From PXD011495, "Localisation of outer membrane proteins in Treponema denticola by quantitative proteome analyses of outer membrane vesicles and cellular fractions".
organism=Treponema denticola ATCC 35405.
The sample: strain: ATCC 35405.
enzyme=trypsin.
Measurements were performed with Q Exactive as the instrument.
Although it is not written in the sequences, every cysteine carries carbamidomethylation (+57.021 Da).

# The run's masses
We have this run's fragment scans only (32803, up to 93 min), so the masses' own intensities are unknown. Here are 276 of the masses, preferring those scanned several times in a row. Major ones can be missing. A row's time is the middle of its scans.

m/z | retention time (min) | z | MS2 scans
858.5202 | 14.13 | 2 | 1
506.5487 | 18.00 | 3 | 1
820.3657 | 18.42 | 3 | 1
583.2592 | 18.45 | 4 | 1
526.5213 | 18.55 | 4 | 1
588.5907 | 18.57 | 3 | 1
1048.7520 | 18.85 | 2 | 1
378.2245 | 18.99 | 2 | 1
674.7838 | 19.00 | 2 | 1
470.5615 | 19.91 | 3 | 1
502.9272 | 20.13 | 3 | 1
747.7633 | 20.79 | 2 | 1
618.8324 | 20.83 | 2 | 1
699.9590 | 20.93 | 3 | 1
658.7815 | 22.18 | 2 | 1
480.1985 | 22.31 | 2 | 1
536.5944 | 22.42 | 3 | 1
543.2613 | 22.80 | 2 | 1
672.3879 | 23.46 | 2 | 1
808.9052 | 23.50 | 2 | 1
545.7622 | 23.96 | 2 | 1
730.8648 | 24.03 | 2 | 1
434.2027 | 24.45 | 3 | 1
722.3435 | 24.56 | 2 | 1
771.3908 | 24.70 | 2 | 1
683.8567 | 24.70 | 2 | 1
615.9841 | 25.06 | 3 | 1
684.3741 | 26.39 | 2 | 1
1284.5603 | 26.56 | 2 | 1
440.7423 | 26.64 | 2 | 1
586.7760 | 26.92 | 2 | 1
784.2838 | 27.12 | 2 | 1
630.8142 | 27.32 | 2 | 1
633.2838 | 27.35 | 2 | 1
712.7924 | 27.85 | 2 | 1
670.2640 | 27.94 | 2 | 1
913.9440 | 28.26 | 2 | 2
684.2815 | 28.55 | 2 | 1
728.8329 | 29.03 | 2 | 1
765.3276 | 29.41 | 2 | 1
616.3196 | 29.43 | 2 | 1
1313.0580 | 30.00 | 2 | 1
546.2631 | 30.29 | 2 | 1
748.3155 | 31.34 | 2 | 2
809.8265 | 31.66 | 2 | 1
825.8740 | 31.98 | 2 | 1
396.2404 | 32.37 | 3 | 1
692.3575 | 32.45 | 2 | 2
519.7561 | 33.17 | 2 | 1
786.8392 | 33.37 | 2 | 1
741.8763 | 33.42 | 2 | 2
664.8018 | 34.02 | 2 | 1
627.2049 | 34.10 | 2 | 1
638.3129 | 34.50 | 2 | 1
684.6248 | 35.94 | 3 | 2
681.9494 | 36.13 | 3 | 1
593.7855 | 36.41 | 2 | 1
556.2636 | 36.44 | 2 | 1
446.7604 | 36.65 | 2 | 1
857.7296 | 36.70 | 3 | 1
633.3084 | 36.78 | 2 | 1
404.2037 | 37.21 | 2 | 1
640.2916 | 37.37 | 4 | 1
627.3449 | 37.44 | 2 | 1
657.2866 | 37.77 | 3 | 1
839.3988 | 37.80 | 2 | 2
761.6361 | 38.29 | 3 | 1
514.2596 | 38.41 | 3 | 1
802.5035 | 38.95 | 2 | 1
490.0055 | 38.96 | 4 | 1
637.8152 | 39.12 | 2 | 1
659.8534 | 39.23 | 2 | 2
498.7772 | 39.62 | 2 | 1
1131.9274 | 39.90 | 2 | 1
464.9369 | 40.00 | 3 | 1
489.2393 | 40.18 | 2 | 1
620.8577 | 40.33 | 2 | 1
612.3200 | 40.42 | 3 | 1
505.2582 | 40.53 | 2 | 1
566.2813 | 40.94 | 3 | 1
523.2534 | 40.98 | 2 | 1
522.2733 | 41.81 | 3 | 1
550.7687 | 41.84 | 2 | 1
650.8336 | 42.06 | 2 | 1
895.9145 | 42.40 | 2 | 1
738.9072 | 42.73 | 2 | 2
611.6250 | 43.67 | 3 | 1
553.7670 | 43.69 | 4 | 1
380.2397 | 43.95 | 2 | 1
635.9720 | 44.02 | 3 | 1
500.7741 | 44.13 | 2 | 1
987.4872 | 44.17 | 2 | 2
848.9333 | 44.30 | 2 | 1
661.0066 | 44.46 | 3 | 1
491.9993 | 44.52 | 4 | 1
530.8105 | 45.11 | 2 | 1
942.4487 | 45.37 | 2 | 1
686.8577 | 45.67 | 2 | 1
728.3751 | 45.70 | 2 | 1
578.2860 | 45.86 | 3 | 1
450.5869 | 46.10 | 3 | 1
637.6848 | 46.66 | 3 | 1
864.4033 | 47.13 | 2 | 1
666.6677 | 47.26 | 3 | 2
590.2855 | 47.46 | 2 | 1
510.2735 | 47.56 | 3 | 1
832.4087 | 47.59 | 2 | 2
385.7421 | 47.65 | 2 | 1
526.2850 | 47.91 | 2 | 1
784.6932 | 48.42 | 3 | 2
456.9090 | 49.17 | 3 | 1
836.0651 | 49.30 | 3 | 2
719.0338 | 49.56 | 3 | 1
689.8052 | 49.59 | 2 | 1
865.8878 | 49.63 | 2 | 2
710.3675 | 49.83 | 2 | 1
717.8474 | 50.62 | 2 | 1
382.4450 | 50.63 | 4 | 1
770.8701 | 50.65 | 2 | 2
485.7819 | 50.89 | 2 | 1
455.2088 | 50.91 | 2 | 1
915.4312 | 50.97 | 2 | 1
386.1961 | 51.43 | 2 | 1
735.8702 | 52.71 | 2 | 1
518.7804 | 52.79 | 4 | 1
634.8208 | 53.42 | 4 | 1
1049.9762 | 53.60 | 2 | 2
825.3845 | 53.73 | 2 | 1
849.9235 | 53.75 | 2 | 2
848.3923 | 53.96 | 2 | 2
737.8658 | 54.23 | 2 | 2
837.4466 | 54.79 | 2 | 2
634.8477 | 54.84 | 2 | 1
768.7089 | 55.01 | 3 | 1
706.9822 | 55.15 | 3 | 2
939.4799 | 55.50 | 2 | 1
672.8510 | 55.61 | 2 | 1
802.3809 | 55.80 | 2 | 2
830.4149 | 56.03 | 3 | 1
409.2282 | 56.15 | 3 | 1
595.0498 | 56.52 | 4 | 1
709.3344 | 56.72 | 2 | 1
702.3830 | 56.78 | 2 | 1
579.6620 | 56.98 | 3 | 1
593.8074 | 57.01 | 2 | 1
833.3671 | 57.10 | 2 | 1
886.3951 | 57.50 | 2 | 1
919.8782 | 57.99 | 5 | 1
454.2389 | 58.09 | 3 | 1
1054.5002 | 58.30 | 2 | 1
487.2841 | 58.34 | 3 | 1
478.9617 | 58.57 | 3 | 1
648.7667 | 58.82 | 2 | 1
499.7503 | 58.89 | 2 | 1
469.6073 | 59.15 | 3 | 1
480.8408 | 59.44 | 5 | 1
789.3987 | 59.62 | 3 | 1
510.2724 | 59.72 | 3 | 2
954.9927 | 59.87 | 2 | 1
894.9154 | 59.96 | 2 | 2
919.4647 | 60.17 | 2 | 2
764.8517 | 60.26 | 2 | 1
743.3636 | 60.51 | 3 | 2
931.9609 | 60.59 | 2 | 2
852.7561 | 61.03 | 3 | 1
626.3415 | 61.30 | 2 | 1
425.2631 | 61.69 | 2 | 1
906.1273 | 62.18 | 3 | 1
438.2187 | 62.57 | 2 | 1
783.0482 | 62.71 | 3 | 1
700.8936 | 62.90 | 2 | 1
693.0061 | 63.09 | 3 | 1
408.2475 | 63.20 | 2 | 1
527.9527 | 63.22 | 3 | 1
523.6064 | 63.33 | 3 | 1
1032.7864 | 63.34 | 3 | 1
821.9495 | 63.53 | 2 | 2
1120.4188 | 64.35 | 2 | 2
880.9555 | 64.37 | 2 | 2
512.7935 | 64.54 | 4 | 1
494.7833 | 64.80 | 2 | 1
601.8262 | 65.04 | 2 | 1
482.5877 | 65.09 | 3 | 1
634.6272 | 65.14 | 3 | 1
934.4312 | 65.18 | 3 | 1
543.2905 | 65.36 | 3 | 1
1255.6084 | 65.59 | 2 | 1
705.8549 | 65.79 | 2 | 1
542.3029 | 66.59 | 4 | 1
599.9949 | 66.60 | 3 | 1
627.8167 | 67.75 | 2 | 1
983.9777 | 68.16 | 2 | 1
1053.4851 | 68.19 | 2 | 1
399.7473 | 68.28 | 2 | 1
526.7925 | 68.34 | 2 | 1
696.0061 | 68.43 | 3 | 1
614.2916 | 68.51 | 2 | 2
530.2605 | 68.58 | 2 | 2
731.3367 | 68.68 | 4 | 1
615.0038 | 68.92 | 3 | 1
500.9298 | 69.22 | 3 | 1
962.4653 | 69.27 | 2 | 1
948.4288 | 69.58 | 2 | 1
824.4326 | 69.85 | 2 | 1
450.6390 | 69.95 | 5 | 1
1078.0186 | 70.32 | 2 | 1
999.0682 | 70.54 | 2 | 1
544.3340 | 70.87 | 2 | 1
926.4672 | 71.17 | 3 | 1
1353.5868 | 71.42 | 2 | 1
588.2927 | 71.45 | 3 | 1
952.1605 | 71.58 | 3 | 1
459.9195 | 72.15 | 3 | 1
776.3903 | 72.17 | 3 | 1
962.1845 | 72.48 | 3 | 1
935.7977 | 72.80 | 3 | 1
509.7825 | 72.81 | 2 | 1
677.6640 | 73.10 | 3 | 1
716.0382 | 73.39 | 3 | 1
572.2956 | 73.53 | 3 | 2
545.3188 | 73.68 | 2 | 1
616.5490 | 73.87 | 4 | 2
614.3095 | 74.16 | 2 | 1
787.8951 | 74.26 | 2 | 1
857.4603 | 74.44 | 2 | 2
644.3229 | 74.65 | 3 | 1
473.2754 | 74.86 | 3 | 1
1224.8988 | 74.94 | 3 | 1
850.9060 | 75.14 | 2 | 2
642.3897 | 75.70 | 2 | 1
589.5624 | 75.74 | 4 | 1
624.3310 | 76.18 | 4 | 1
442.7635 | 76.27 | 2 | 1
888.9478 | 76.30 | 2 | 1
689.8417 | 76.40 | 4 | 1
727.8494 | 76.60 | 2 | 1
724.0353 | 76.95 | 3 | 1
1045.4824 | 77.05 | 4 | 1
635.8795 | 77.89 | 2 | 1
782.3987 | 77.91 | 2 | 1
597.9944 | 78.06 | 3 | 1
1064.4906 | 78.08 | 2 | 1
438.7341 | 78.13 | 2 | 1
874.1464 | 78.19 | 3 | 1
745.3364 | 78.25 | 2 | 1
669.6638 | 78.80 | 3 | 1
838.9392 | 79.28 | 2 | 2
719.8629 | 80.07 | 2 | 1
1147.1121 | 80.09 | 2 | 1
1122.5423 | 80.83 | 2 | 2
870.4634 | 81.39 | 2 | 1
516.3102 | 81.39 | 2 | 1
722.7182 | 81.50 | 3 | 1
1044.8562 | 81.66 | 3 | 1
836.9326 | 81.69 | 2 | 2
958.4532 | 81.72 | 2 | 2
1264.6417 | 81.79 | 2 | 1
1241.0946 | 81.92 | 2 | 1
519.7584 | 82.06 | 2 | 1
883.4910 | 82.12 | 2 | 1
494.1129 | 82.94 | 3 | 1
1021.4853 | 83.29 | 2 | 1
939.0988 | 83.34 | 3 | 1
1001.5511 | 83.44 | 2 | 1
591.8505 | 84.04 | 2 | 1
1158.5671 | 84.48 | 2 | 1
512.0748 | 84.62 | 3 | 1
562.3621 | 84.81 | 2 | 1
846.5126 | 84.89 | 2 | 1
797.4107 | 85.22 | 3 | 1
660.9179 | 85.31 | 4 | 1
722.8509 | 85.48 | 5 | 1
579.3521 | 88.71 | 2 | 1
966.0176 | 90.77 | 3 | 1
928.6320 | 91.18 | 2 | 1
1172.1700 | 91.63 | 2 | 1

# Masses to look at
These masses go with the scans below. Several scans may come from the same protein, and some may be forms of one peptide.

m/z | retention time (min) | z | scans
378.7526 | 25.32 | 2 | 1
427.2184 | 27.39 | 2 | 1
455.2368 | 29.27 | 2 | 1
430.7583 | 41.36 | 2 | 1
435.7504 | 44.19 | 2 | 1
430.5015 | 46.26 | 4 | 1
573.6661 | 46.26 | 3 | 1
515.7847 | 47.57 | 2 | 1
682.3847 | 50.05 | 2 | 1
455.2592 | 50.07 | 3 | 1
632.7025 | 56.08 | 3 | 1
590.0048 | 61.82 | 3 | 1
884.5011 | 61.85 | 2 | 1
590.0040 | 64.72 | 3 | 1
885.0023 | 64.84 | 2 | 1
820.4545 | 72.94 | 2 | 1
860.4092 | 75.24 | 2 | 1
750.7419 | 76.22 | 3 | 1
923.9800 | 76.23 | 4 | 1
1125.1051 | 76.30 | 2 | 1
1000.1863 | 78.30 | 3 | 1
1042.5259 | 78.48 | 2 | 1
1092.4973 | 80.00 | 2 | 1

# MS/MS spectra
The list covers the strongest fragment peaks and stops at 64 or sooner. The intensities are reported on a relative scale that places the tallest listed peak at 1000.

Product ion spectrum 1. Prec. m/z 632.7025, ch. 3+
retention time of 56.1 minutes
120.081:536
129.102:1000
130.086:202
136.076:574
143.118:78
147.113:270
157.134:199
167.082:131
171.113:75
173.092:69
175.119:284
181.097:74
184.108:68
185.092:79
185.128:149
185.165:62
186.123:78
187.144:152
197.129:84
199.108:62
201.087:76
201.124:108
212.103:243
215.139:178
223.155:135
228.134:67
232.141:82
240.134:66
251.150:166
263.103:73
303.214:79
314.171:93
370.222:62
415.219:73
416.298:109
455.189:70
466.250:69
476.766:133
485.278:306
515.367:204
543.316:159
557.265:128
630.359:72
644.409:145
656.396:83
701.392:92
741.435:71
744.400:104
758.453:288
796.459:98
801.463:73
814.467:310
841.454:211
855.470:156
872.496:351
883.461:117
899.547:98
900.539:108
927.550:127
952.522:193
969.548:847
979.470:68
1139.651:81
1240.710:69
Annotated peaks: 147.113 [y1]; 303.214 [y2]; 416.298 [y3]; 515.367 [y4]; 644.409 [y5]; 758.453 [y6]; 872.496 [y7]; 969.548 [y8]; 485.278 [y8++]; 1139.651 [y10]; 1240.710 [y11]; 543.316 [b5]; 656.396 [b6]; 814.467 [b8]; 927.550 [b9]; 129.102 [y1-H2O]; 130.086 [y1-NH3]; 855.470 [y7-NH3]; 952.522 [y8-NH3]; 476.766 [y8-NH3++]; 370.222 [b7-H2O++]; 796.459 [b8-H2O]; 143.118 [int GL-CO]; 157.134 [int LA-CO]; 171.113 [int GL]; 173.092 [int AE-CO]; 184.108 [int PN-CO]; 185.128 [int LA]; 187.144 [int TL-CO]; 197.129 [int TL-H2O]; 201.087 [int AE]; 212.103 [int PN]; 215.139 [int TL]; 314.171 [int LAE]; 415.219 [int TLAE]; 455.189 [int PNNE]
Candidate: KTLAELTGLPNNEVIRK (99%)
Source protein: Conserved domain protein (TDE_2369, Q73K53)

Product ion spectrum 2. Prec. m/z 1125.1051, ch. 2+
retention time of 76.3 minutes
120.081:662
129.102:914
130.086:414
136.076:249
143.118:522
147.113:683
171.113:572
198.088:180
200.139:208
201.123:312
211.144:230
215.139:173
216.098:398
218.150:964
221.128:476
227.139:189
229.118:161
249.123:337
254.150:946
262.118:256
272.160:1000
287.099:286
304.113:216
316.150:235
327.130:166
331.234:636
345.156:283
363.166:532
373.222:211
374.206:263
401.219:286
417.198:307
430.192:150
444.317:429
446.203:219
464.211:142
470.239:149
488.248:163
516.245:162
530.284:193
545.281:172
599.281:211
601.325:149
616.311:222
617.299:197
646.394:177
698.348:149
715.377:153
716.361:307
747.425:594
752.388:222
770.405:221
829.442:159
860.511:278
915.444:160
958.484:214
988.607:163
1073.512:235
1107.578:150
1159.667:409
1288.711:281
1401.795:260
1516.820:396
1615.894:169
Annotated peaks: 147.113 [y1]; 218.150 [y2]; 331.234 [y3]; 444.317 [y4]; 747.425 [y7]; 860.511 [y8]; 988.607 [y9]; 1159.667 [y11]; 1288.711 [y12]; 1401.795 [y13]; 1516.820 [y14]; 1615.894 [y15]; 171.113 [b2]; 272.160 [b3]; 129.102 [y1-H2O]; 130.086 [y1-NH3]; 200.139 [y2-H2O]; 201.123 [y2-NH3]; 254.150 [b3-H2O]; 401.219 [b4-H2O]; 516.245 [b5-NH3]; 616.311 [b6-H2O]; 617.299 [b6-NH3]; 715.377 [b7-H2O]; 716.361 [b7-NH3]; 1073.512 [b10-NH3]; 143.118 [a2]; 198.088 [int NT-H2O]; 215.139 [int LT]; 216.098 [int NT]; 221.128 [int TF-CO]; 229.118 [int DL]; 249.123 [int TF]; 262.118 [int FN]; 304.113 [int TSD]; 316.150 [int TVD]; 345.156 [int TFN-H2O]; 363.166 [int TFN]; 417.198 [int ITSD]; 430.192 [int NTVD]; 464.211 [int TFNT]; 120.081 [imm(F)]
Candidate: GLTFNTVDLEGNKITSDILAK (99%)
Source protein: Conserved domain protein (TDE_2369, Q73K53)

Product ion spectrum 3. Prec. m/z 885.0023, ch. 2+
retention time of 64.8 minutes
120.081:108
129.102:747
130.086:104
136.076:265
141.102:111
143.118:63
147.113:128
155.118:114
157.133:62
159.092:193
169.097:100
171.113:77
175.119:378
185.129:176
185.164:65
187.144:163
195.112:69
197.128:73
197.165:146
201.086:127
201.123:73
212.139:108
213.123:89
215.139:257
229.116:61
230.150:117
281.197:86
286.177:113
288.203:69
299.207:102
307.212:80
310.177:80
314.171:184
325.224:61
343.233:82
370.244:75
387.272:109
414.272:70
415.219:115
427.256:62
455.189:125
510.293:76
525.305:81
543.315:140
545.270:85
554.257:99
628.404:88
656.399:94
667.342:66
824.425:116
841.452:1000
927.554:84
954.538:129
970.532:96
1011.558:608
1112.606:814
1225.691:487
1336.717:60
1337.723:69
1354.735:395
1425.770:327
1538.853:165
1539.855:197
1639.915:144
Annotated peaks: 175.119 [y1]; 288.203 [y2]; 387.272 [y3]; 841.452 [y7]; 954.538 [y8]; 1011.558 [y9]; 1112.606 [y10]; 1225.691 [y11]; 1354.735 [y12]; 1425.770 [y13]; 1538.853 [y14]; 1639.915 [y15]; 230.150 [b2]; 343.233 [b3]; 414.272 [b4]; 543.315 [b5]; 656.399 [b6]; 927.554 [b9]; 370.244 [y3-NH3]; 824.425 [y7-NH3]; 1336.717 [y12-H2O]; 212.139 [b2-H2O]; 213.123 [b2-NH3]; 325.224 [b3-H2O]; 525.305 [b5-H2O]; 628.404 [a6]; 143.118 [int GL-CO]; 157.133 [int LA-CO]; 171.113 [int GL]; 185.129 [int LA]; 187.144 [int TL-CO]; 197.128 [int TL-H2O]; 201.086 [int AE]; 201.123 [int EV-CO]; 215.139 [int TL]; 229.116 [int EV]; 286.177 [int TLA]; 314.171 [int LAE]; 415.219 [int TLAE]; 427.256 [int LAEL]; 455.189 [int PNNE]; 554.257 [int PNNEV]; 667.342 [int PNNEVI]; 1337.723 [y12-H2O M+1]; 1539.855 [y14 M+1]
Candidate: KTLAELTGLPNNEVIR as its M+1 isotope (99%)
Source protein: Conserved domain protein (TDE_2369, Q73K53)

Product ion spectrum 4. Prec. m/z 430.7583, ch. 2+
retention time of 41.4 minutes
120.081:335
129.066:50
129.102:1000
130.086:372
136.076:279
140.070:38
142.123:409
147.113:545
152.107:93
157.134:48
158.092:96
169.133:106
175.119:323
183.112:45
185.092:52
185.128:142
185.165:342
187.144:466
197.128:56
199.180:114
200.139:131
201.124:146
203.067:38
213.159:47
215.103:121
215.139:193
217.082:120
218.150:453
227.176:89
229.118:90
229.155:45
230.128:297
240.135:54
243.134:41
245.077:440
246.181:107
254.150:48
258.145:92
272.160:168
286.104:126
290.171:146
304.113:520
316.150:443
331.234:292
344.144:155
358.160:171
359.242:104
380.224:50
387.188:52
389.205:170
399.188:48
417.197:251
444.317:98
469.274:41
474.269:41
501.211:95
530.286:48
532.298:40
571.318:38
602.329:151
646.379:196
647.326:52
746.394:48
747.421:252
Relative to scan 2, the neutral mass is about 1388.69 Da lighter. Shared peaks include scan 2's y1, y2, y3, y4 and y7.
Annotated peaks: 147.113 [y1]; 218.150 [y2]; 331.234 [y3]; 444.317 [y4]; 646.379 [y6]; 747.421 [y7]; 215.139 [b2]; 417.197 [b4]; 530.286 [b5]; 129.102 [y1-H2O]; 130.086 [y1-NH3]; 200.139 [y2-H2O]; 201.124 [y2-NH3]; 197.128 [b2-H2O]; 399.188 [b4-H2O]; 187.144 [a2]; 389.205 [a4]; 286.104 [int TSD-H2O]; 304.113 [int TSD]; 316.150 [int SDI]
Candidate: ITSDILAK (99%)
Source protein: Conserved domain protein (TDE_2369, Q73K53)

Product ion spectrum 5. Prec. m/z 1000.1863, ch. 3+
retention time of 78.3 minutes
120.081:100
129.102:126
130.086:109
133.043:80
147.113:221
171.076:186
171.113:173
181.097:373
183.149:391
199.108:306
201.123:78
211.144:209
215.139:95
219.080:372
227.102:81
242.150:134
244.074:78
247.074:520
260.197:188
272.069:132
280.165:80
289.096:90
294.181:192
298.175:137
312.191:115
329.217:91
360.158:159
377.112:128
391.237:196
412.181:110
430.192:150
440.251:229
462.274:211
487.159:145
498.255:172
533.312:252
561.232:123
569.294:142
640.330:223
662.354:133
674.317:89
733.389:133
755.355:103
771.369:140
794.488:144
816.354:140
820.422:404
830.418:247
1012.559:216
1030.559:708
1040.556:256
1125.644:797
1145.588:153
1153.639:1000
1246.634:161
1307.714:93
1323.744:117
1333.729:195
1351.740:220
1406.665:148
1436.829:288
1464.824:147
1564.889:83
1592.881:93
Annotated peaks: 147.113 [y1]; 260.197 [y2]; 391.237 [y3]; 462.274 [y4]; 533.312 [y5]; 662.354 [y6]; 733.389 [y7]; 820.422 [y8]; 1030.559 [y10]; 1145.588 [y11]; 1246.634 [y12]; 1406.665 [y13]; 247.074 [b2]; 360.158 [b3]; 674.317 [b6]; 830.418 [b7]; 1040.556 [b9]; 1153.639 [b10]; 1351.740 [b12]; 1464.824 [b13]; 1592.881 [b14]; 129.102 [y1-H2O]; 130.086 [y1-NH3]; 1333.729 [b12-H2O]; 219.080 [a2]; 1012.559 [a9]; 1125.644 [a10]; 1323.744 [a12]; 1436.829 [a13]; 1564.889 [a14]; 171.113 [int PT-CO]; 181.097 [int PT-H2O]; 183.149 [int PI-CO]; 199.108 [int PT]; 201.123 [int IS]; 211.144 [int PI]; 215.139 [int TI]; 242.150 [int IQ]; 280.165 [int PIS-H2O]; 289.096 [int QC]; 294.181 [int IPT-H2O]; 298.175 [int PIS]; 312.191 [int IPT]; 377.112 [int CTD]; 440.251 [int PTIQ]; 498.255 [int PISAE]; 569.294 [int PISAEA]; 133.043 [imm(C(cam))]
Candidate: DMISQVRPIIPTIQCTDPISAEAAMIK (99%)
Source protein: Conserved domain protein (TDE_2369, Q73K53)

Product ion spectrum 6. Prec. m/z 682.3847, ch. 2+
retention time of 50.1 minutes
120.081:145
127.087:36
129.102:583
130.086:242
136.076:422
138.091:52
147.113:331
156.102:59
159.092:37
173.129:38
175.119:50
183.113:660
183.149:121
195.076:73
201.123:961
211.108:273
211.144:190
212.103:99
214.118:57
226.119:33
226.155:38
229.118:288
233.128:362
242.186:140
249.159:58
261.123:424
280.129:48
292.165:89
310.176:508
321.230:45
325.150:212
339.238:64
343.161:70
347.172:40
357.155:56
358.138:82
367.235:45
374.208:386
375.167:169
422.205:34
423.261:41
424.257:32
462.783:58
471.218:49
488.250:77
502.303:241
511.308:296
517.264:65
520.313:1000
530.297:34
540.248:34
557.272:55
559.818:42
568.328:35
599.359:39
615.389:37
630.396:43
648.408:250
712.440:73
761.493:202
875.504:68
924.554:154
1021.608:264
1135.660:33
Annotated peaks: 147.113 [y1]; 310.176 [y2]; 423.261 [y3]; 520.313 [y4]; 648.408 [y5]; 761.493 [y6]; 924.554 [y7]; 462.783 [y7++]; 1021.608 [y8]; 511.308 [y8++]; 1135.660 [y9]; 568.328 [y9++]; 229.118 [b2]; 343.161 [b3]; 129.102 [y1-H2O]; 130.086 [y1-NH3]; 292.165 [y2-H2O]; 502.303 [y4-H2O]; 559.818 [y9-NH3++]; 211.108 [b2-H2O]; 325.150 [b3-H2O]; 422.205 [b4-H2O]; 201.123 [a2]; 183.149 [int PI-CO]; 211.144 [int PI]; 212.103 [int NP]; 214.118 [int VN]; 226.155 [int KP]; 233.128 [int PY-CO]; 242.186 [int LK]; 261.123 [int PY]; 339.238 [int LKP]; 374.208 [int PYL]; 375.167 [int NPY]; 488.250 [int NPYL]; 599.359 [int PYLKP]; 712.440 [int PYLKPI]; 136.076 [imm(Y)]
Candidate: EVNPYLKPIYK (99%)
Source protein: Conserved domain protein (TDE_2369, Q73K53)

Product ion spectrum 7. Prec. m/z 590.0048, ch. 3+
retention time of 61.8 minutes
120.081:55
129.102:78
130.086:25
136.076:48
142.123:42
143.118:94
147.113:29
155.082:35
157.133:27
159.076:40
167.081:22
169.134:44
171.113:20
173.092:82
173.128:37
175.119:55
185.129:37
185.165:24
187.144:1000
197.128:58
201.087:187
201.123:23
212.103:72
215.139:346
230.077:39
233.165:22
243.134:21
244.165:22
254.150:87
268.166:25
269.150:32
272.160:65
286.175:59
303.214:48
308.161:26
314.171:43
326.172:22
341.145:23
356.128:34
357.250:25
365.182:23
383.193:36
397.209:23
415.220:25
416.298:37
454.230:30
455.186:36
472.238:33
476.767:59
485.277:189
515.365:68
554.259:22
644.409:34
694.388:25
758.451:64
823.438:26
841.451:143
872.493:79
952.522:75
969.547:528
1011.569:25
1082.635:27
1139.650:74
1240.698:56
Relative to scan 1, this peptide measures about 128.09 Da lighter. Shared peaks include that scan's y4, y5, y6, y7, y8, y8++, y10 and y11. Moved by the same mass: that scan's b5 to 415.220 (b4 here).
Annotated peaks: 147.113 [y1]; 303.214 [y2]; 416.298 [y3]; 515.365 [y4]; 644.409 [y5]; 758.451 [y6]; 872.493 [y7]; 969.547 [y8]; 485.277 [y8++]; 1082.635 [y9]; 1139.650 [y10]; 1240.698 [y11]; 215.139 [b2]; 286.175 [b3]; 415.220 [b4]; 129.102 [y1-H2O]; 130.086 [y1-NH3]; 952.522 [y8-NH3]; 476.767 [y8-NH3++]; 197.128 [b2-H2O]; 268.166 [b3-H2O]; 397.209 [b4-H2O]; 187.144 [a2]; 143.118 [int GL-CO]; 157.133 [int LA-CO]; 159.076 [int TG]; 171.113 [int GL]; 173.092 [int AE-CO]; 185.129 [int LA]; 201.087 [int AE]; 212.103 [int PN]; 243.134 [int EL]; 254.150 [int LTG-H2O]; 272.160 [int LTG]; 314.171 [int LAE]; 455.186 [int PNNE]; 554.259 [int PNNEV]
Candidate: TLAELTGLPNNEVIRK (99%)
Source protein: Conserved domain protein (TDE_2369, Q73K53)

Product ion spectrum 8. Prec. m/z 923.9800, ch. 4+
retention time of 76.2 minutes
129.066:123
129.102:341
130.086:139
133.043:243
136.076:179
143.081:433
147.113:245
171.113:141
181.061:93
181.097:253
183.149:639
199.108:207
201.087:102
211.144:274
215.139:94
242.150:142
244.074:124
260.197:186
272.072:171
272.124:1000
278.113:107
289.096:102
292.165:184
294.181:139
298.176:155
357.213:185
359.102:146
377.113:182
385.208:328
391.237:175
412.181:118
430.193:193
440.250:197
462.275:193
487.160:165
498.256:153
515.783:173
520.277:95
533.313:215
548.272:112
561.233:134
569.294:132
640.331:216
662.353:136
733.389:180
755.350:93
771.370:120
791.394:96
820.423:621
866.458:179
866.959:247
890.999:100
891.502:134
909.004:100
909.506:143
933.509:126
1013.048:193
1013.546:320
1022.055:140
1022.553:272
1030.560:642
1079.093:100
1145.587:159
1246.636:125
Annotated peaks: 147.113 [y1]; 260.197 [y2]; 391.237 [y3]; 462.275 [y4]; 533.313 [y5]; 662.353 [y6]; 733.389 [y7]; 820.423 [y8]; 933.509 [y9]; 1030.560 [y10]; 515.783 [y10++]; 1145.587 [y11]; 1246.636 [y12]; 143.081 [b2]; 272.124 [b3]; 385.208 [b4]; 548.272 [b5]; 791.394 [b7]; 866.458 [b15++]; 1022.055 [b18++]; 129.102 [y1-H2O]; 130.086 [y1-NH3]; 1013.048 [b18-H2O++]; 357.213 [a4]; 520.277 [a5]; 171.113 [int PT-CO]; 181.097 [int PT-H2O]; 183.149 [int PI-CO]; 199.108 [int PT]; 201.087 [int AE]; 211.144 [int PI]; 215.139 [int TI]; 242.150 [int IQ]; 289.096 [int QC]; 292.165 [int YK]; 298.176 [int PIS]; 359.102 [int CTD-H2O]; 377.113 [int CTD]; 440.250 [int PTIQ]; 498.256 [int PISAE]; 569.294 [int PISAEA]; 133.043 [imm(C(cam))]; 136.076 [imm(Y)]; 866.959 [b15++ M+1]; 1013.546 [b18-H2O++ M+1]; 1022.553 [b18++ M+1]
Candidate: AAEIYKDM[Oxidation]ISQVRPIIPTIQCTDPISAEAAMIK as its M+3 isotope (90%) / AAEIYKDM[Oxidation]ISQ[Deamidated]VRPIIPTIQCTDPISAEAAMIK as its M+2 isotope (5%)
Deamidation and a 13C precursor both add about 1 Da.
Source protein: Conserved domain protein (TDE_2369, Q73K53)

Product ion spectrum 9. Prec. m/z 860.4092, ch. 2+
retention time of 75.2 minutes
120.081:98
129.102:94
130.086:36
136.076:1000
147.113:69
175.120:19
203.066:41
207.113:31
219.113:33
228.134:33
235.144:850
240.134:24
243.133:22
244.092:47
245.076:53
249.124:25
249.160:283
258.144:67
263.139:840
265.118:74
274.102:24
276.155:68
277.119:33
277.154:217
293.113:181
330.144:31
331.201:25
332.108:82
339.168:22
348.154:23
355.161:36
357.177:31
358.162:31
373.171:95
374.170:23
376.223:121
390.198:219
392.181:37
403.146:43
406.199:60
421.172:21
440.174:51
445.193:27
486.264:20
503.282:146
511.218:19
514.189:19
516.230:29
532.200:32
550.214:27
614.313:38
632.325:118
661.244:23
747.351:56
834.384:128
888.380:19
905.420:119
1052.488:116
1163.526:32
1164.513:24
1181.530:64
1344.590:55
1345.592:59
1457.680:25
Annotated peaks: 147.113 [y1]; 276.155 [y2]; 390.198 [y3]; 503.282 [y4]; 632.325 [y5]; 747.351 [y6]; 834.384 [y7]; 905.420 [y8]; 1052.488 [y9]; 1181.530 [y10]; 1344.590 [y11]; 1457.680 [y12]; 263.139 [b2]; 376.223 [b3]; 129.102 [y1-H2O]; 130.086 [y1-NH3]; 258.144 [y2-H2O]; 373.171 [y3-NH3]; 614.313 [y5-H2O]; 1163.526 [y10-H2O]; 1164.513 [y10-NH3]; 235.144 [a2]; 203.066 [int SD]; 219.113 [int FA]; 228.134 [int LN]; 243.133 [int EL]; 244.092 [int NE]; 245.076 [int DE]; 249.124 [int EF-CO]; 249.160 [int YL-CO]; 265.118 [int YE-CO]; 274.102 [int ASD]; 277.119 [int EF]; 277.154 [int YL]; 293.113 [int YE]; 330.144 [int EFA-H2O]; 332.108 [int SDE]; 339.168 [int ELN-H2O]; 348.154 [int EFA]; 357.177 [int ELN]; 358.162 [int DEL]; 403.146 [int ASDE]; 406.199 [int LYE]; 421.172 [int FASD]; 445.193 [int SDEL]; 511.218 [int YEFA]; 120.081 [imm(F)]; 136.076 [imm(Y)]; 1345.592 [y11 M+1]
Candidate: VYLYEFASDELNEK (99%)
Source protein: Conserved domain protein (TDE_2369, Q73K53)

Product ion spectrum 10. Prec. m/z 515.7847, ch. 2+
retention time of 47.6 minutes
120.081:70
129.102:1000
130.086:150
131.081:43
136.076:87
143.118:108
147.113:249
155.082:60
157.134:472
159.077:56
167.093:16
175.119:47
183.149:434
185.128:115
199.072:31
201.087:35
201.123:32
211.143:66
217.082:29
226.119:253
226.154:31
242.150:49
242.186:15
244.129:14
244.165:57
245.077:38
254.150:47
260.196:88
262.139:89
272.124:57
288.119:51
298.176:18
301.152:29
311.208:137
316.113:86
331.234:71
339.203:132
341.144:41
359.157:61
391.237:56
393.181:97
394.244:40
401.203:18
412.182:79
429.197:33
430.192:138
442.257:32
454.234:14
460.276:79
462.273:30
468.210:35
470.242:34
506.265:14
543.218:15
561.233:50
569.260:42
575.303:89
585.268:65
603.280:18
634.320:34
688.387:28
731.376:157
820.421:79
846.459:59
Compared with scan 5, this peptide measures about 1967.98 Da lighter. The peaks in common include scan 5's y1, y2, y3, y4 and y8.
Annotated peaks: 147.113 [y1]; 260.196 [y2]; 391.237 [y3]; 462.273 [y4]; 820.421 [y8]; 211.143 [b2]; 298.176 [b3]; 129.102 [y1-H2O]; 130.086 [y1-NH3]; 242.186 [y2-H2O]; 183.149 [a2]; 272.124 [int AEA]; 288.119 [int SAE]; 359.157 [int SAEA]; 401.203 [int ISAE]
Candidate: PISAEAAMIK (99%)
Source protein: Conserved domain protein (TDE_2369, Q73K53)

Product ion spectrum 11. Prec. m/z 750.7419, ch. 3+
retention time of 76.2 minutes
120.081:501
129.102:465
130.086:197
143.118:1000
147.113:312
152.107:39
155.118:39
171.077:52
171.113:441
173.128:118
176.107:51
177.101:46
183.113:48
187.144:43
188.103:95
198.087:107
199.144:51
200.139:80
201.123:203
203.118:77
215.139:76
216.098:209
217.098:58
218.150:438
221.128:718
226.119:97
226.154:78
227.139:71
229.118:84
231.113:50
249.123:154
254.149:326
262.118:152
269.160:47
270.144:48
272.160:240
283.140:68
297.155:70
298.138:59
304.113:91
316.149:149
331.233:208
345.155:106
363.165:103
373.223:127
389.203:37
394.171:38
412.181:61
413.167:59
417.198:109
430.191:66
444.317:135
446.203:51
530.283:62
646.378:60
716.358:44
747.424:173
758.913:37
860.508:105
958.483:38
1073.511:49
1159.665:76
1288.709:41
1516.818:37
Annotated peaks: 147.113 [y1]; 218.150 [y2]; 331.233 [y3]; 444.317 [y4]; 646.378 [y6]; 747.424 [y7]; 860.508 [y8]; 1159.665 [y11]; 1288.709 [y12]; 1516.818 [y14]; 758.913 [y14++]; 171.113 [b2]; 272.160 [b3]; 129.102 [y1-H2O]; 130.086 [y1-NH3]; 200.139 [y2-H2O]; 201.123 [y2-NH3]; 254.149 [b3-H2O]; 716.358 [b7-NH3]; 1073.511 [b10-NH3]; 143.118 [a2]; 187.144 [int LT-CO]; 188.103 [int NT-CO]; 198.087 [int NT-H2O]; 215.139 [int LT]; 216.098 [int NT]; 221.128 [int TF-CO]; 229.118 [int DL]; 231.113 [int TF-H2O]; 249.123 [int TF]; 262.118 [int FN]; 298.138 [int TVD-H2O]; 304.113 [int TSD]; 316.149 [int TVD]; 345.155 [int TFN-H2O]; 363.165 [int TFN]; 417.198 [int ITSD]; 430.191 [int NTVD]; 120.081 [imm(F)]
Candidate: GLTFNTVDLEGNKITSDILAK as its M+1 isotope (95%)
Source protein: Conserved domain protein (TDE_2369, Q73K53)

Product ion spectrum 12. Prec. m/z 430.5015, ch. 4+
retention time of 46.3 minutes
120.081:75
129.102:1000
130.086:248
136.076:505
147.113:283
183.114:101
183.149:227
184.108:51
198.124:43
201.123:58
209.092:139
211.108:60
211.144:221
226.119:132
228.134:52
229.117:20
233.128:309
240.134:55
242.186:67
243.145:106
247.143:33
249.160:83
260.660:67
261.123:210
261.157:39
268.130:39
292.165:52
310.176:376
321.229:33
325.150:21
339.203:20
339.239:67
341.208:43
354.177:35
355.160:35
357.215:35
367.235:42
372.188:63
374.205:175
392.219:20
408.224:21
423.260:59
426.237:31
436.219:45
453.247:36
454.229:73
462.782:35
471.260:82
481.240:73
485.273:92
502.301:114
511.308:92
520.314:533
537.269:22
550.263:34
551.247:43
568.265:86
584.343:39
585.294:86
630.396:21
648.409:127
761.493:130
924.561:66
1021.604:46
Relative to scan 6, the neutral mass is about 355.22 Da heavier. The peaks in common include that scan's y3, y4, y5, y6, y7, y7++, y8 and y8++. Moved by the same mass: scan 6's b2 to 584.343 (b5 here).
Annotated peaks: 147.113 [y1]; 310.176 [y2]; 423.260 [y3]; 520.314 [y4]; 260.660 [y4++]; 648.409 [y5]; 761.493 [y6]; 924.561 [y7]; 462.782 [y7++]; 1021.604 [y8]; 511.308 [y8++]; 341.208 [y8+++]; 228.134 [b2]; 485.273 [b4]; 584.343 [b5]; 129.102 [y1-H2O]; 130.086 [y1-NH3]; 292.165 [y2-H2O]; 502.301 [y4-H2O]; 211.108 [b2-NH3]; 339.203 [b3-NH3]; 183.149 [int PI-CO]; 201.123 [int EV-CO]; 211.144 [int PI]; 229.117 [int EV]; 233.128 [int PY-CO]; 242.186 [int LK]; 243.145 [int NK]; 261.123 [int PY]; 339.239 [int LKP]; 354.177 [int NKE-H2O]; 357.215 [int KEV]; 372.188 [int NKE]; 374.205 [int PYL]; 471.260 [int NKEV]; 136.076 [imm(Y)]
Candidate: INKEVNPYLKPIYK (99%)
Source protein: Conserved domain protein (TDE_2369, Q73K53)

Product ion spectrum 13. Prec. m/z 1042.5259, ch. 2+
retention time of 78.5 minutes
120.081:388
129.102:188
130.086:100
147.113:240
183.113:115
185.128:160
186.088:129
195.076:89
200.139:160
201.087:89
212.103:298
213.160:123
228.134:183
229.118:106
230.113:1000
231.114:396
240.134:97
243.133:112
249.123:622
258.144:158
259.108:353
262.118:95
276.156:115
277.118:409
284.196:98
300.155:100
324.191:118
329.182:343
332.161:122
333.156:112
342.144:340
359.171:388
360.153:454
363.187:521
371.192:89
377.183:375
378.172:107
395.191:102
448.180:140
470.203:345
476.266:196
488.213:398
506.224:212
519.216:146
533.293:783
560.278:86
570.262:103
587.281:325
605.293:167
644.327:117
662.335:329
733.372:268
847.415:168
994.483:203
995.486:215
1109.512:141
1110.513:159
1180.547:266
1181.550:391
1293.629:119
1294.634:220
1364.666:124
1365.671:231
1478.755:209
Annotated peaks: 147.113 [y1]; 276.156 [y2]; 363.187 [y3]; 476.266 [y4]; 533.293 [y5]; 662.335 [y6]; 733.372 [y7]; 847.415 [y8]; 994.483 [y9]; 1109.512 [y10]; 1180.547 [y11]; 1293.629 [y12]; 1364.666 [y13]; 277.118 [b2]; 506.224 [b4]; 605.293 [b5]; 129.102 [y1-H2O]; 130.086 [y1-NH3]; 258.144 [y2-H2O]; 644.327 [y6-H2O]; 259.108 [b2-H2O]; 360.153 [b3-H2O]; 488.213 [b4-H2O]; 587.281 [b5-H2O]; 249.123 [a2]; 185.128 [int LA]; 186.088 [int NA]; 200.139 [int QV-CO]; 201.087 [int AE]; 212.103 [int TQ-H2O]; 213.160 [int VL]; 228.134 [int QV]; 230.113 [int TQ]; 262.118 [int FN]; 284.196 [int VLA]; 300.155 [int IAD]; 329.182 [int TQV]; 333.156 [int FNA]; 359.171 [int FTQ-H2O]; 371.192 [int AIAD]; 377.183 [int FTQ]; 448.180 [int ADFN]; 120.081 [imm(F)]; 995.486 [y9 M+1]; 1110.513 [y10 M+1]; 1181.550 [y11 M+1]; 1294.634 [y12 M+1]; 1365.671 [y13 M+1]
Candidate: EFTQVLAIADFNAEGLSEK as its M+2 isotope (99%)
Source protein: Conserved domain protein (TDE_2369, Q73K53)

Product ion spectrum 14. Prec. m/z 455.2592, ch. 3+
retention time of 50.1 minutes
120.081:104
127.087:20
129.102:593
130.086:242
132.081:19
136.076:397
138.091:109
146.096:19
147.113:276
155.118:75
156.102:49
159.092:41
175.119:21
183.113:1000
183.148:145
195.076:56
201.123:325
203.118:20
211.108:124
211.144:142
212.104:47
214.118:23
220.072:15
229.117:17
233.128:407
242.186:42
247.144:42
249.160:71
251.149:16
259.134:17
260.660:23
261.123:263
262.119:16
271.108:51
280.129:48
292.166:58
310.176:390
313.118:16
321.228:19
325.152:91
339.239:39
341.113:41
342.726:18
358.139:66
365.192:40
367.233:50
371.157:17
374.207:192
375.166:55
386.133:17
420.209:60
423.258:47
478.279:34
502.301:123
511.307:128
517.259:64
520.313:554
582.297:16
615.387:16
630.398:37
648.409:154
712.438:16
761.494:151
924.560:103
Same neutral mass as scan 6, at another charge and at about the same time. Shared peaks include that scan's y1, y2, y3, y4, y5, y6, y7 and y8++.
Annotated peaks: 147.113 [y1]; 310.176 [y2]; 423.258 [y3]; 520.313 [y4]; 260.660 [y4++]; 648.409 [y5]; 761.494 [y6]; 924.560 [y7]; 511.307 [y8++]; 229.117 [b2]; 129.102 [y1-H2O]; 130.086 [y1-NH3]; 292.166 [y2-H2O]; 502.301 [y4-H2O]; 211.108 [b2-H2O]; 325.152 [b3-H2O]; 201.123 [a2]; 183.148 [int PI-CO]; 211.144 [int PI]; 212.104 [int NP]; 214.118 [int VN]; 233.128 [int PY-CO]; 242.186 [int LK]; 261.123 [int PY]; 339.239 [int LKP]; 374.207 [int PYL]; 375.166 [int NPY]; 712.438 [int PYLKPI]; 136.076 [imm(Y)]
Candidate: EVNPYLKPIYK (99%)
Source protein: Conserved domain protein (TDE_2369, Q73K53)
Probably mixed in: LNHLLSAVPTGDK, charge 3, m/z 455.59; its peaks: 365.192 [b3]; 420.209 [y4]; 478.279 [b4]; 517.259 [y5]

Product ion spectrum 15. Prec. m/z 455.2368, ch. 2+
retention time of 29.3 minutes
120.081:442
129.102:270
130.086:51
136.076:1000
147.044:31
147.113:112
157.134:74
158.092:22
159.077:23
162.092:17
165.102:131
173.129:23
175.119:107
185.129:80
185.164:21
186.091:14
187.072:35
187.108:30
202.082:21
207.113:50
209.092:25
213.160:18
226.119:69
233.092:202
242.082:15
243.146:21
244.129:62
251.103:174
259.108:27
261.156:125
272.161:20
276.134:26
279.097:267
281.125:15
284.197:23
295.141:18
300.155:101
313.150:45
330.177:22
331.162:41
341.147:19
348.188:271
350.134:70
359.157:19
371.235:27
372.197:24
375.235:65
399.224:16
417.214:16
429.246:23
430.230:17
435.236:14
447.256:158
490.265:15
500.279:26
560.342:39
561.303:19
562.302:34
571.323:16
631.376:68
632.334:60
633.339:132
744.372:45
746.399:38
Annotated peaks: 147.113 [y1]; 261.156 [y2]; 348.188 [y3]; 447.256 [y4]; 560.342 [y5]; 631.376 [y6]; 746.399 [y7]; 279.097 [b2]; 350.134 [b3]; 129.102 [y1-H2O]; 130.086 [y1-NH3]; 243.146 [y2-H2O]; 244.129 [y2-NH3]; 330.177 [y3-H2O]; 331.162 [y3-NH3]; 429.246 [y4-H2O]; 430.230 [y4-NH3]; 272.161 [y5-NH3++]; 251.103 [a2]; 157.134 [int AI-CO]; 159.077 [int DA-CO]; 185.129 [int AI]; 185.164 [int IV-CO]; 187.072 [int DA]; 187.108 [int VS]; 202.082 [int SN]; 213.160 [int IV]; 284.197 [int AIV]; 300.155 [int DAI]; 399.224 [int DAIV]; 136.076 [imm(Y)]
Candidate: YDAIVSNK (99%)
Source protein: Conserved domain protein (TDE_2369, Q73K53)

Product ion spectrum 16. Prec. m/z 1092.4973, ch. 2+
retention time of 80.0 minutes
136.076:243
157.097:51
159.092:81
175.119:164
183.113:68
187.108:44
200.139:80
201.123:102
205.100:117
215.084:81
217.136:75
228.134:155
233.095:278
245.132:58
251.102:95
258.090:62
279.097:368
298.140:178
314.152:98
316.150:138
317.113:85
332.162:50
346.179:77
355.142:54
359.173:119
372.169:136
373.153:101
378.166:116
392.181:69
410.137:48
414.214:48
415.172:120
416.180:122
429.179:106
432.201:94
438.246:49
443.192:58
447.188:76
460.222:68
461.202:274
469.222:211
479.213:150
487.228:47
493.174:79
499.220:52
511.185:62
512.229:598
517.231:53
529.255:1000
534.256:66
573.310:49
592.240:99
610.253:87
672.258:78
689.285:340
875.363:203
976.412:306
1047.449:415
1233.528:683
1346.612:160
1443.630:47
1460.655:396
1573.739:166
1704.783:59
Annotated peaks: 175.119 [y1]; 432.201 [y3]; 529.255 [y4]; 689.285 [y5]; 875.363 [y6]; 976.412 [y7]; 1047.449 [y8]; 1233.528 [y9]; 1346.612 [y10]; 1460.655 [y11]; 1573.739 [y12]; 1704.783 [y13]; 279.097 [b2]; 378.166 [b3]; 479.213 [b4]; 610.253 [b5]; 415.172 [y3-NH3]; 512.229 [y4-NH3]; 672.258 [y5-NH3]; 1443.630 [y11-NH3]; 461.202 [b4-H2O]; 592.240 [b5-H2O]; 251.102 [a2]; 183.113 [int VT-H2O]; 200.139 [int IN-CO]; 201.123 [int VT]; 205.100 [int TM-CO]; 215.084 [int TM-H2O]; 217.136 [int MI-CO]; 228.134 [int IN]; 233.095 [int TM]; 245.132 [int MI]; 258.090 [int CP]; 298.140 [int DVT-H2O]; 314.152 [int VTM-H2O]; 316.150 [int DVT]; 332.162 [int VTM]; 346.179 [int TMI]; 355.142 [int CPP]; 359.173 [int MIN]; 414.214 [int NIW]; 447.188 [int DVTM]; 460.222 [int TMIN]; 136.076 [imm(Y)]; 159.092 [imm(W)]
Candidate: YDVTMINIWATWCPPCR as its M+1 isotope (99%)
Source protein: Conserved domain protein (TDE_2369, Q73K53)

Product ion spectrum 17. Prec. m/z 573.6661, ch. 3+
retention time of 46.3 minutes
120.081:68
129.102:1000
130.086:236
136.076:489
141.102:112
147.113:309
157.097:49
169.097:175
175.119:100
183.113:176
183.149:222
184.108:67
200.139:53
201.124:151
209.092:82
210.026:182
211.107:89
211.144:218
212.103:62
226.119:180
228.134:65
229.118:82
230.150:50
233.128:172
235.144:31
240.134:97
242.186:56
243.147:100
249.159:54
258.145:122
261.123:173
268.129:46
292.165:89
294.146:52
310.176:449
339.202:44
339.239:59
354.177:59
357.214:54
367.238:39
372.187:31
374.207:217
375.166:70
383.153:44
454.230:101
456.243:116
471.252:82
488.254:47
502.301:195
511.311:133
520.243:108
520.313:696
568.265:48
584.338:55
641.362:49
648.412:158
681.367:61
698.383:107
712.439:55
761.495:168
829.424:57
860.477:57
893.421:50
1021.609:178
The same neutral mass as scan 12, at another charge and at about the same time. The peaks in common include that scan's b5, y1, y2, y4, y5, y6, y8 and y8++.
Annotated peaks: 147.113 [y1]; 310.176 [y2]; 520.313 [y4]; 648.412 [y5]; 761.495 [y6]; 1021.609 [y8]; 511.311 [y8++]; 228.134 [b2]; 584.338 [b5]; 698.383 [b6]; 129.102 [y1-H2O]; 130.086 [y1-NH3]; 292.165 [y2-H2O]; 502.301 [y4-H2O]; 211.107 [b2-NH3]; 339.202 [b3-NH3]; 200.139 [a2]; 339.239 [int LKP]; 354.177 [int NKE-H2O]; 357.214 [int KEV]; 372.187 [int NKE]; 374.207 [int PYL]; 375.166 [int NPY]; 471.252 [int NKEV]; 488.254 [int NPYL]; 712.439 [int PYLKPI]; 136.076 [imm(Y)]
Candidate: INKEVNPYLKPIYK (99%)
Source protein: Conserved domain protein (TDE_2369, Q73K53)

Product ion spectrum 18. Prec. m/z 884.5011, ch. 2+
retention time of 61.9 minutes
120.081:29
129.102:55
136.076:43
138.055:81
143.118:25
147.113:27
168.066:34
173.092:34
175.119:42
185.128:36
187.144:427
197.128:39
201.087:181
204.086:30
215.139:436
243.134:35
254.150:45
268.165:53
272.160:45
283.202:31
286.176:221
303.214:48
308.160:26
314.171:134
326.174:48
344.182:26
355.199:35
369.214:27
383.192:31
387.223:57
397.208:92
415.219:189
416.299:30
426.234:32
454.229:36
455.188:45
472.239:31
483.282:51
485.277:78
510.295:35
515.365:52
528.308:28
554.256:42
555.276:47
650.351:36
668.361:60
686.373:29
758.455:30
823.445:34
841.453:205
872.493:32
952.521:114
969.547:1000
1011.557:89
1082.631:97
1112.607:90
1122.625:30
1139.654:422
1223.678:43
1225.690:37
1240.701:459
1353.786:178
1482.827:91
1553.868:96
The same neutral mass as scan 7, at another charge and at about the same time. Shared peaks include that scan's y4, y6, y7, y8, y8++, y9, y10 and y11.
Annotated peaks: 147.113 [y1]; 303.214 [y2]; 416.299 [y3]; 515.365 [y4]; 758.455 [y6]; 872.493 [y7]; 969.547 [y8]; 485.277 [y8++]; 1082.631 [y9]; 1139.654 [y10]; 1240.701 [y11]; 1353.786 [y12]; 1482.827 [y13]; 1553.868 [y14]; 215.139 [b2]; 286.176 [b3]; 415.219 [b4]; 528.308 [b5]; 686.373 [b7]; 129.102 [y1-H2O]; 952.521 [y8-NH3]; 1122.625 [y10-NH3]; 1223.678 [y11-NH3]; 197.128 [b2-H2O]; 268.165 [b3-H2O]; 397.208 [b4-H2O]; 510.295 [b5-H2O]; 668.361 [b7-H2O]; 187.144 [a2]; 387.223 [a4]; 173.092 [int AE-CO]; 185.128 [int LA]; 201.087 [int AE]; 243.134 [int EL]; 254.150 [int LTG-H2O]; 272.160 [int LTG]; 314.171 [int LAE]; 326.174 [int ELT-H2O]; 344.182 [int ELT]; 369.214 [int TGLP]; 455.188 [int PNNE]; 554.256 [int PNNEV]
Candidate: TLAELTGLPNNEVIRK (99%)
Source protein: Conserved domain protein (TDE_2369, Q73K53)

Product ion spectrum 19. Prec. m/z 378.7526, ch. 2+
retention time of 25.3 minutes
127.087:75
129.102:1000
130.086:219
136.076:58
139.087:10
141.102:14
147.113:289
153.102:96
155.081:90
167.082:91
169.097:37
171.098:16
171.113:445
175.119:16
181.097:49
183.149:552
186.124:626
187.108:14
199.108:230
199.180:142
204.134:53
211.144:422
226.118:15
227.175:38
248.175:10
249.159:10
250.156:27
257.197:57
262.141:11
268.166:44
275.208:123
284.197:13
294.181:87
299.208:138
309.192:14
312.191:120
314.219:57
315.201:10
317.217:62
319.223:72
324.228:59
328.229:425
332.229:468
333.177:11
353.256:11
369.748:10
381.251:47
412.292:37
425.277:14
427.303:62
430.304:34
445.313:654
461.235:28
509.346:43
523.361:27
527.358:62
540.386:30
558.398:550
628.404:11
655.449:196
Annotated peaks: 147.113 [y1]; 275.208 [y2]; 332.229 [y3]; 445.313 [y4]; 558.398 [y5]; 655.449 [y6]; 328.229 [y6++]; 199.108 [b2]; 312.191 [b3]; 425.277 [b4]; 129.102 [y1-H2O]; 130.086 [y1-NH3]; 257.197 [y2-H2O]; 314.219 [y3-H2O]; 315.201 [y3-NH3]; 427.303 [y4-H2O]; 181.097 [b2-H2O]; 294.181 [b3-H2O]; 171.113 [a2]; 284.197 [a3]; 369.748 [precursor-H2O++]; 183.149 [int PL-CO]; 186.124 [int GK]; 199.180 [int LI-CO]; 211.144 [int PL]; 227.175 [int LI]; 299.208 [int IGK]; 324.228 [int PLI]; 381.251 [int PLIG]; 412.292 [int LIGK]; 509.346 [int PLIGK]
Candidate: TPLIGKK (99%)
Source protein: Conserved domain protein (TDE_2369, Q73K53)

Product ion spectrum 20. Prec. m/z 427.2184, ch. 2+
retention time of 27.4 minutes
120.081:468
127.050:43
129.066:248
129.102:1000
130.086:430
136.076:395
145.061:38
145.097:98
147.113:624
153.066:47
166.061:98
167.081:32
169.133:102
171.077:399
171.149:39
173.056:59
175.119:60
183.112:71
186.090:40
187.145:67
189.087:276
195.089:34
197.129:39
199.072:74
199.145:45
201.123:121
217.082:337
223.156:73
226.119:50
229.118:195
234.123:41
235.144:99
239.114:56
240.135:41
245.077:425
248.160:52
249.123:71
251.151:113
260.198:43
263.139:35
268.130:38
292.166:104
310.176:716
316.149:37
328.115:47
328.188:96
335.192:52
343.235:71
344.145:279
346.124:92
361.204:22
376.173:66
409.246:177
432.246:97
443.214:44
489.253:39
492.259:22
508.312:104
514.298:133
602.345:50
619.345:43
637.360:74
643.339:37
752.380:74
Annotated peaks: 147.113 [y1]; 310.176 [y2]; 409.246 [y3]; 508.312 [y4]; 637.360 [y5]; 752.380 [y6]; 217.082 [b2]; 346.124 [b3]; 129.102 [y1-H2O]; 130.086 [y1-NH3]; 292.166 [y2-H2O]; 619.345 [y5-H2O]; 199.072 [b2-H2O]; 328.115 [b3-H2O]; 189.087 [a2]; 328.188 [int EVV]; 344.145 [int DEV]; 443.214 [int DEVV]; 136.076 [imm(Y)]
Candidate: TDEVVYK (99%)
Source protein: Conserved domain protein (TDE_2369, Q73K53)
Probably mixed in: ITHHLANNIEKPSTK, charge 4, m/z 426.49; its peaks: 248.160 [y2]; 335.192 [y3]; 432.246 [y4]; 489.253 [b4]; 602.345 [b5]

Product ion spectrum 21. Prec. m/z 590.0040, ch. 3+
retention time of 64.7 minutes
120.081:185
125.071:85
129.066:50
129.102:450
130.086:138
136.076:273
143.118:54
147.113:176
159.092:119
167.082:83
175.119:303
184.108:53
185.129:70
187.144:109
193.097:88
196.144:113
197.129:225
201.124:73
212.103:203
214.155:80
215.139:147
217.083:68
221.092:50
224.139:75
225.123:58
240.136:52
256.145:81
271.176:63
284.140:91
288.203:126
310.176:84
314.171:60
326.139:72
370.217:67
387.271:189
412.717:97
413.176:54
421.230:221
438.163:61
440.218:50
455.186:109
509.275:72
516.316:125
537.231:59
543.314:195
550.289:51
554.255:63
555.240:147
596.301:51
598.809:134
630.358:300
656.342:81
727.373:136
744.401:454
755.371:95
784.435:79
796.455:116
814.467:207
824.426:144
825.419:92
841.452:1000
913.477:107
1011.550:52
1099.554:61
Relative to scan 1, this peptide measures about 128.10 Da lighter. Shared peaks include scan 1's b5 and b8. Moved by the same mass: scan 1's y2 to 175.119 (y1 here), y3 to 288.203 (y2 here), y4 to 387.271 (y3 here), y5 to 516.316 (y4 here), y6 to 630.358 (y5 here).
Annotated peaks: 175.119 [y1]; 288.203 [y2]; 387.271 [y3]; 516.316 [y4]; 630.358 [y5]; 744.401 [y6]; 841.452 [y7]; 421.230 [y7++]; 1011.550 [y9]; 543.314 [b5]; 814.467 [b8]; 271.176 [y2-NH3]; 727.373 [y6-NH3]; 824.426 [y7-NH3]; 412.717 [y7-NH3++]; 370.217 [b7-H2O++]; 796.455 [b8-H2O]; 184.108 [int PN-CO]; 185.129 [int LA]; 187.144 [int TL-CO]; 197.129 [int TL-H2O]; 212.103 [int PN]; 215.139 [int TL]; 314.171 [int LAE]; 455.186 [int PNNE]; 554.255 [int PNNEV]
Candidate: KTLAELTGLPNNEVIR (99%)
Source protein: Conserved domain protein (TDE_2369, Q73K53)
Probably mixed in: QLTDDPWEKFGAAYK, charge 3, m/z 590.29; its peaks: 147.113 [y1]; 310.176 [y2]; 509.275 [y5]; 656.342 [y6]; 784.435 [y7]; 913.477 [y8]; 1099.554 [y9]

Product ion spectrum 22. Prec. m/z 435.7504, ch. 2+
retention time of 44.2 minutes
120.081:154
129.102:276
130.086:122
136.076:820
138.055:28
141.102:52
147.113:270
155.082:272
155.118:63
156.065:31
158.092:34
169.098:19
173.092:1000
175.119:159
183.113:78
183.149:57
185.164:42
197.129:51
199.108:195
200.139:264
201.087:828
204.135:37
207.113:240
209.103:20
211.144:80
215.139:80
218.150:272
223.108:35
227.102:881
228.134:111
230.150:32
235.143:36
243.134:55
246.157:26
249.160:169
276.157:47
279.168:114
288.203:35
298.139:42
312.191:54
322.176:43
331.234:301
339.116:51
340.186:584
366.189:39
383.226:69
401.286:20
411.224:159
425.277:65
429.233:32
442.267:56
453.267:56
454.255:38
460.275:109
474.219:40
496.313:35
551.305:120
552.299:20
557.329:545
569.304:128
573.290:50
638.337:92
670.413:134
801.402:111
Annotated peaks: 147.113 [y1]; 218.150 [y2]; 331.234 [y3]; 460.275 [y4]; 557.329 [y5]; 279.168 [y5++]; 670.413 [y6]; 201.087 [b2]; 411.224 [b4]; 129.102 [y1-H2O]; 130.086 [y1-NH3]; 200.139 [y2-H2O]; 442.267 [y4-H2O]; 173.092 [a2]; 322.176 [int ELP-H2O]; 340.186 [int ELP]
Candidate: AELPEIAK (99%)
Source protein: Conserved domain protein (TDE_2369, Q73K53)

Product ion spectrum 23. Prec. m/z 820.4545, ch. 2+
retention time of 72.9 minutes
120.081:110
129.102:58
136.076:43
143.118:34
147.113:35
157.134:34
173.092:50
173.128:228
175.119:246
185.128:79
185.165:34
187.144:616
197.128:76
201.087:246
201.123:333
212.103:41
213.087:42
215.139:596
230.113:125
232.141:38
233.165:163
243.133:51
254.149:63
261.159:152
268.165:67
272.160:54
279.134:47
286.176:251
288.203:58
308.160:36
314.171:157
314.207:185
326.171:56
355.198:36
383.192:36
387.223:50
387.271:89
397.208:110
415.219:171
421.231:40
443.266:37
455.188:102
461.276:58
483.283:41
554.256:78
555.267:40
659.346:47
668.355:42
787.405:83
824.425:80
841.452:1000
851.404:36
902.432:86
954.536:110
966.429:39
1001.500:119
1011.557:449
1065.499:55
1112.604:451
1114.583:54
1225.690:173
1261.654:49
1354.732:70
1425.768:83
Against scan 18, the neutral mass is about 128.09 Da lighter. The peaks in common include that scan's b2, b3 and b4. Shifted by that mass, divided by the ion's charge: that scan's y2 to 175.119 (y1 here), y3 to 288.203 (y2 here), y4 to 387.271 (y3 here), y8 to 841.452 (y7 here), y8++ to 421.231 (y7++ here).
Annotated peaks: 175.119 [y1]; 288.203 [y2]; 387.271 [y3]; 841.452 [y7]; 421.231 [y7++]; 954.536 [y8]; 1011.557 [y9]; 1112.604 [y10]; 1225.690 [y11]; 1354.732 [y12]; 1425.768 [y13]; 215.139 [b2]; 286.176 [b3]; 415.219 [b4]; 824.425 [y7-NH3]; 197.128 [b2-H2O]; 268.165 [b3-H2O]; 397.208 [b4-H2O]; 668.355 [b7-H2O]; 187.144 [a2]; 387.223 [a4]; 157.134 [int LA-CO]; 173.092 [int AE-CO]; 185.128 [int LA]; 201.087 [int AE]; 212.103 [int PN]; 243.133 [int EL]; 254.149 [int LTG-H2O]; 272.160 [int LTG]; 314.171 [int LAE]; 455.188 [int PNNE]; 554.256 [int PNNEV]
Candidate: TLAELTGLPNNEVIR (99%)
Source protein: Conserved domain protein (TDE_2369, Q73K53)

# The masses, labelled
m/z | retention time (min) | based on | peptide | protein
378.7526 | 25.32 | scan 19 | TPLIGKK | Conserved domain protein (Q73K53)
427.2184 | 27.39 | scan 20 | TDEVVYK | Conserved domain protein (Q73K53)
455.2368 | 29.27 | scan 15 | YDAIVSNK | Conserved domain protein (Q73K53)
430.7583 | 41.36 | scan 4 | ITSDILAK | Conserved domain protein (Q73K53)
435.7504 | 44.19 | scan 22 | AELPEIAK | Conserved domain protein (Q73K53)
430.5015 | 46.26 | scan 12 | INKEVNPYLKPIYK | Conserved domain protein (Q73K53)
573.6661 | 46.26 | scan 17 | INKEVNPYLKPIYK | Conserved domain protein (Q73K53)
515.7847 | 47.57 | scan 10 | PISAEAAMIK | Conserved domain protein (Q73K53)
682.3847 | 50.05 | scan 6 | EVNPYLKPIYK | Conserved domain protein (Q73K53)
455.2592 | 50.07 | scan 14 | EVNPYLKPIYK | Conserved domain protein (Q73K53)
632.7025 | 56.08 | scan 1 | KTLAELTGLPNNEVIRK | Conserved domain protein (Q73K53)
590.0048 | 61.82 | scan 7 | TLAELTGLPNNEVIRK | Conserved domain protein (Q73K53)
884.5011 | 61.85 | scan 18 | TLAELTGLPNNEVIRK | Conserved domain protein (Q73K53)
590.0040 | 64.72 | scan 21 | KTLAELTGLPNNEVIR | Conserved domain protein (Q73K53)
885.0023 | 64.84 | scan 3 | KTLAELTGLPNNEVIR as its M+1 isotope | Conserved domain protein (Q73K53)
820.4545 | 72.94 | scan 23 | TLAELTGLPNNEVIR | Conserved domain protein (Q73K53)
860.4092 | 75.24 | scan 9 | VYLYEFASDELNEK | Conserved domain protein (Q73K53)
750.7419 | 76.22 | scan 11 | GLTFNTVDLEGNKITSDILAK as its M+1 isotope | Conserved domain protein (Q73K53)
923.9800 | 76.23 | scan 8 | AAEIYKDM[Oxidation]ISQVRPIIPTIQCTDPISAEAAMIK as its M+3 isotope | Conserved domain protein (Q73K53)
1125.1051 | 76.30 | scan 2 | GLTFNTVDLEGNKITSDILAK | Conserved domain protein (Q73K53)
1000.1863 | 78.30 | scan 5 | DMISQVRPIIPTIQCTDPISAEAAMIK | Conserved domain protein (Q73K53)
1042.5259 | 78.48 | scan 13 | EFTQVLAIADFNAEGLSEK as its M+2 isotope | Conserved domain protein (Q73K53)
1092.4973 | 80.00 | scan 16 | YDVTMINIWATWCPPCR as its M+1 isotope | Conserved domain protein (Q73K53)

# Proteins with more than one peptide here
- Scans 1, 2, 3, 4, 5, 6, 7, 8, 9, 10, 11, 12, 13, 14, 15, 16, 17, 18, 19, 20, 21, 22 and 23: 18 peptides of Conserved domain protein (TDE_2369, Q73K53). These scans cover residues 79-107, 118-131, 137-159, 162-213 and 217-262 of its 365 residues.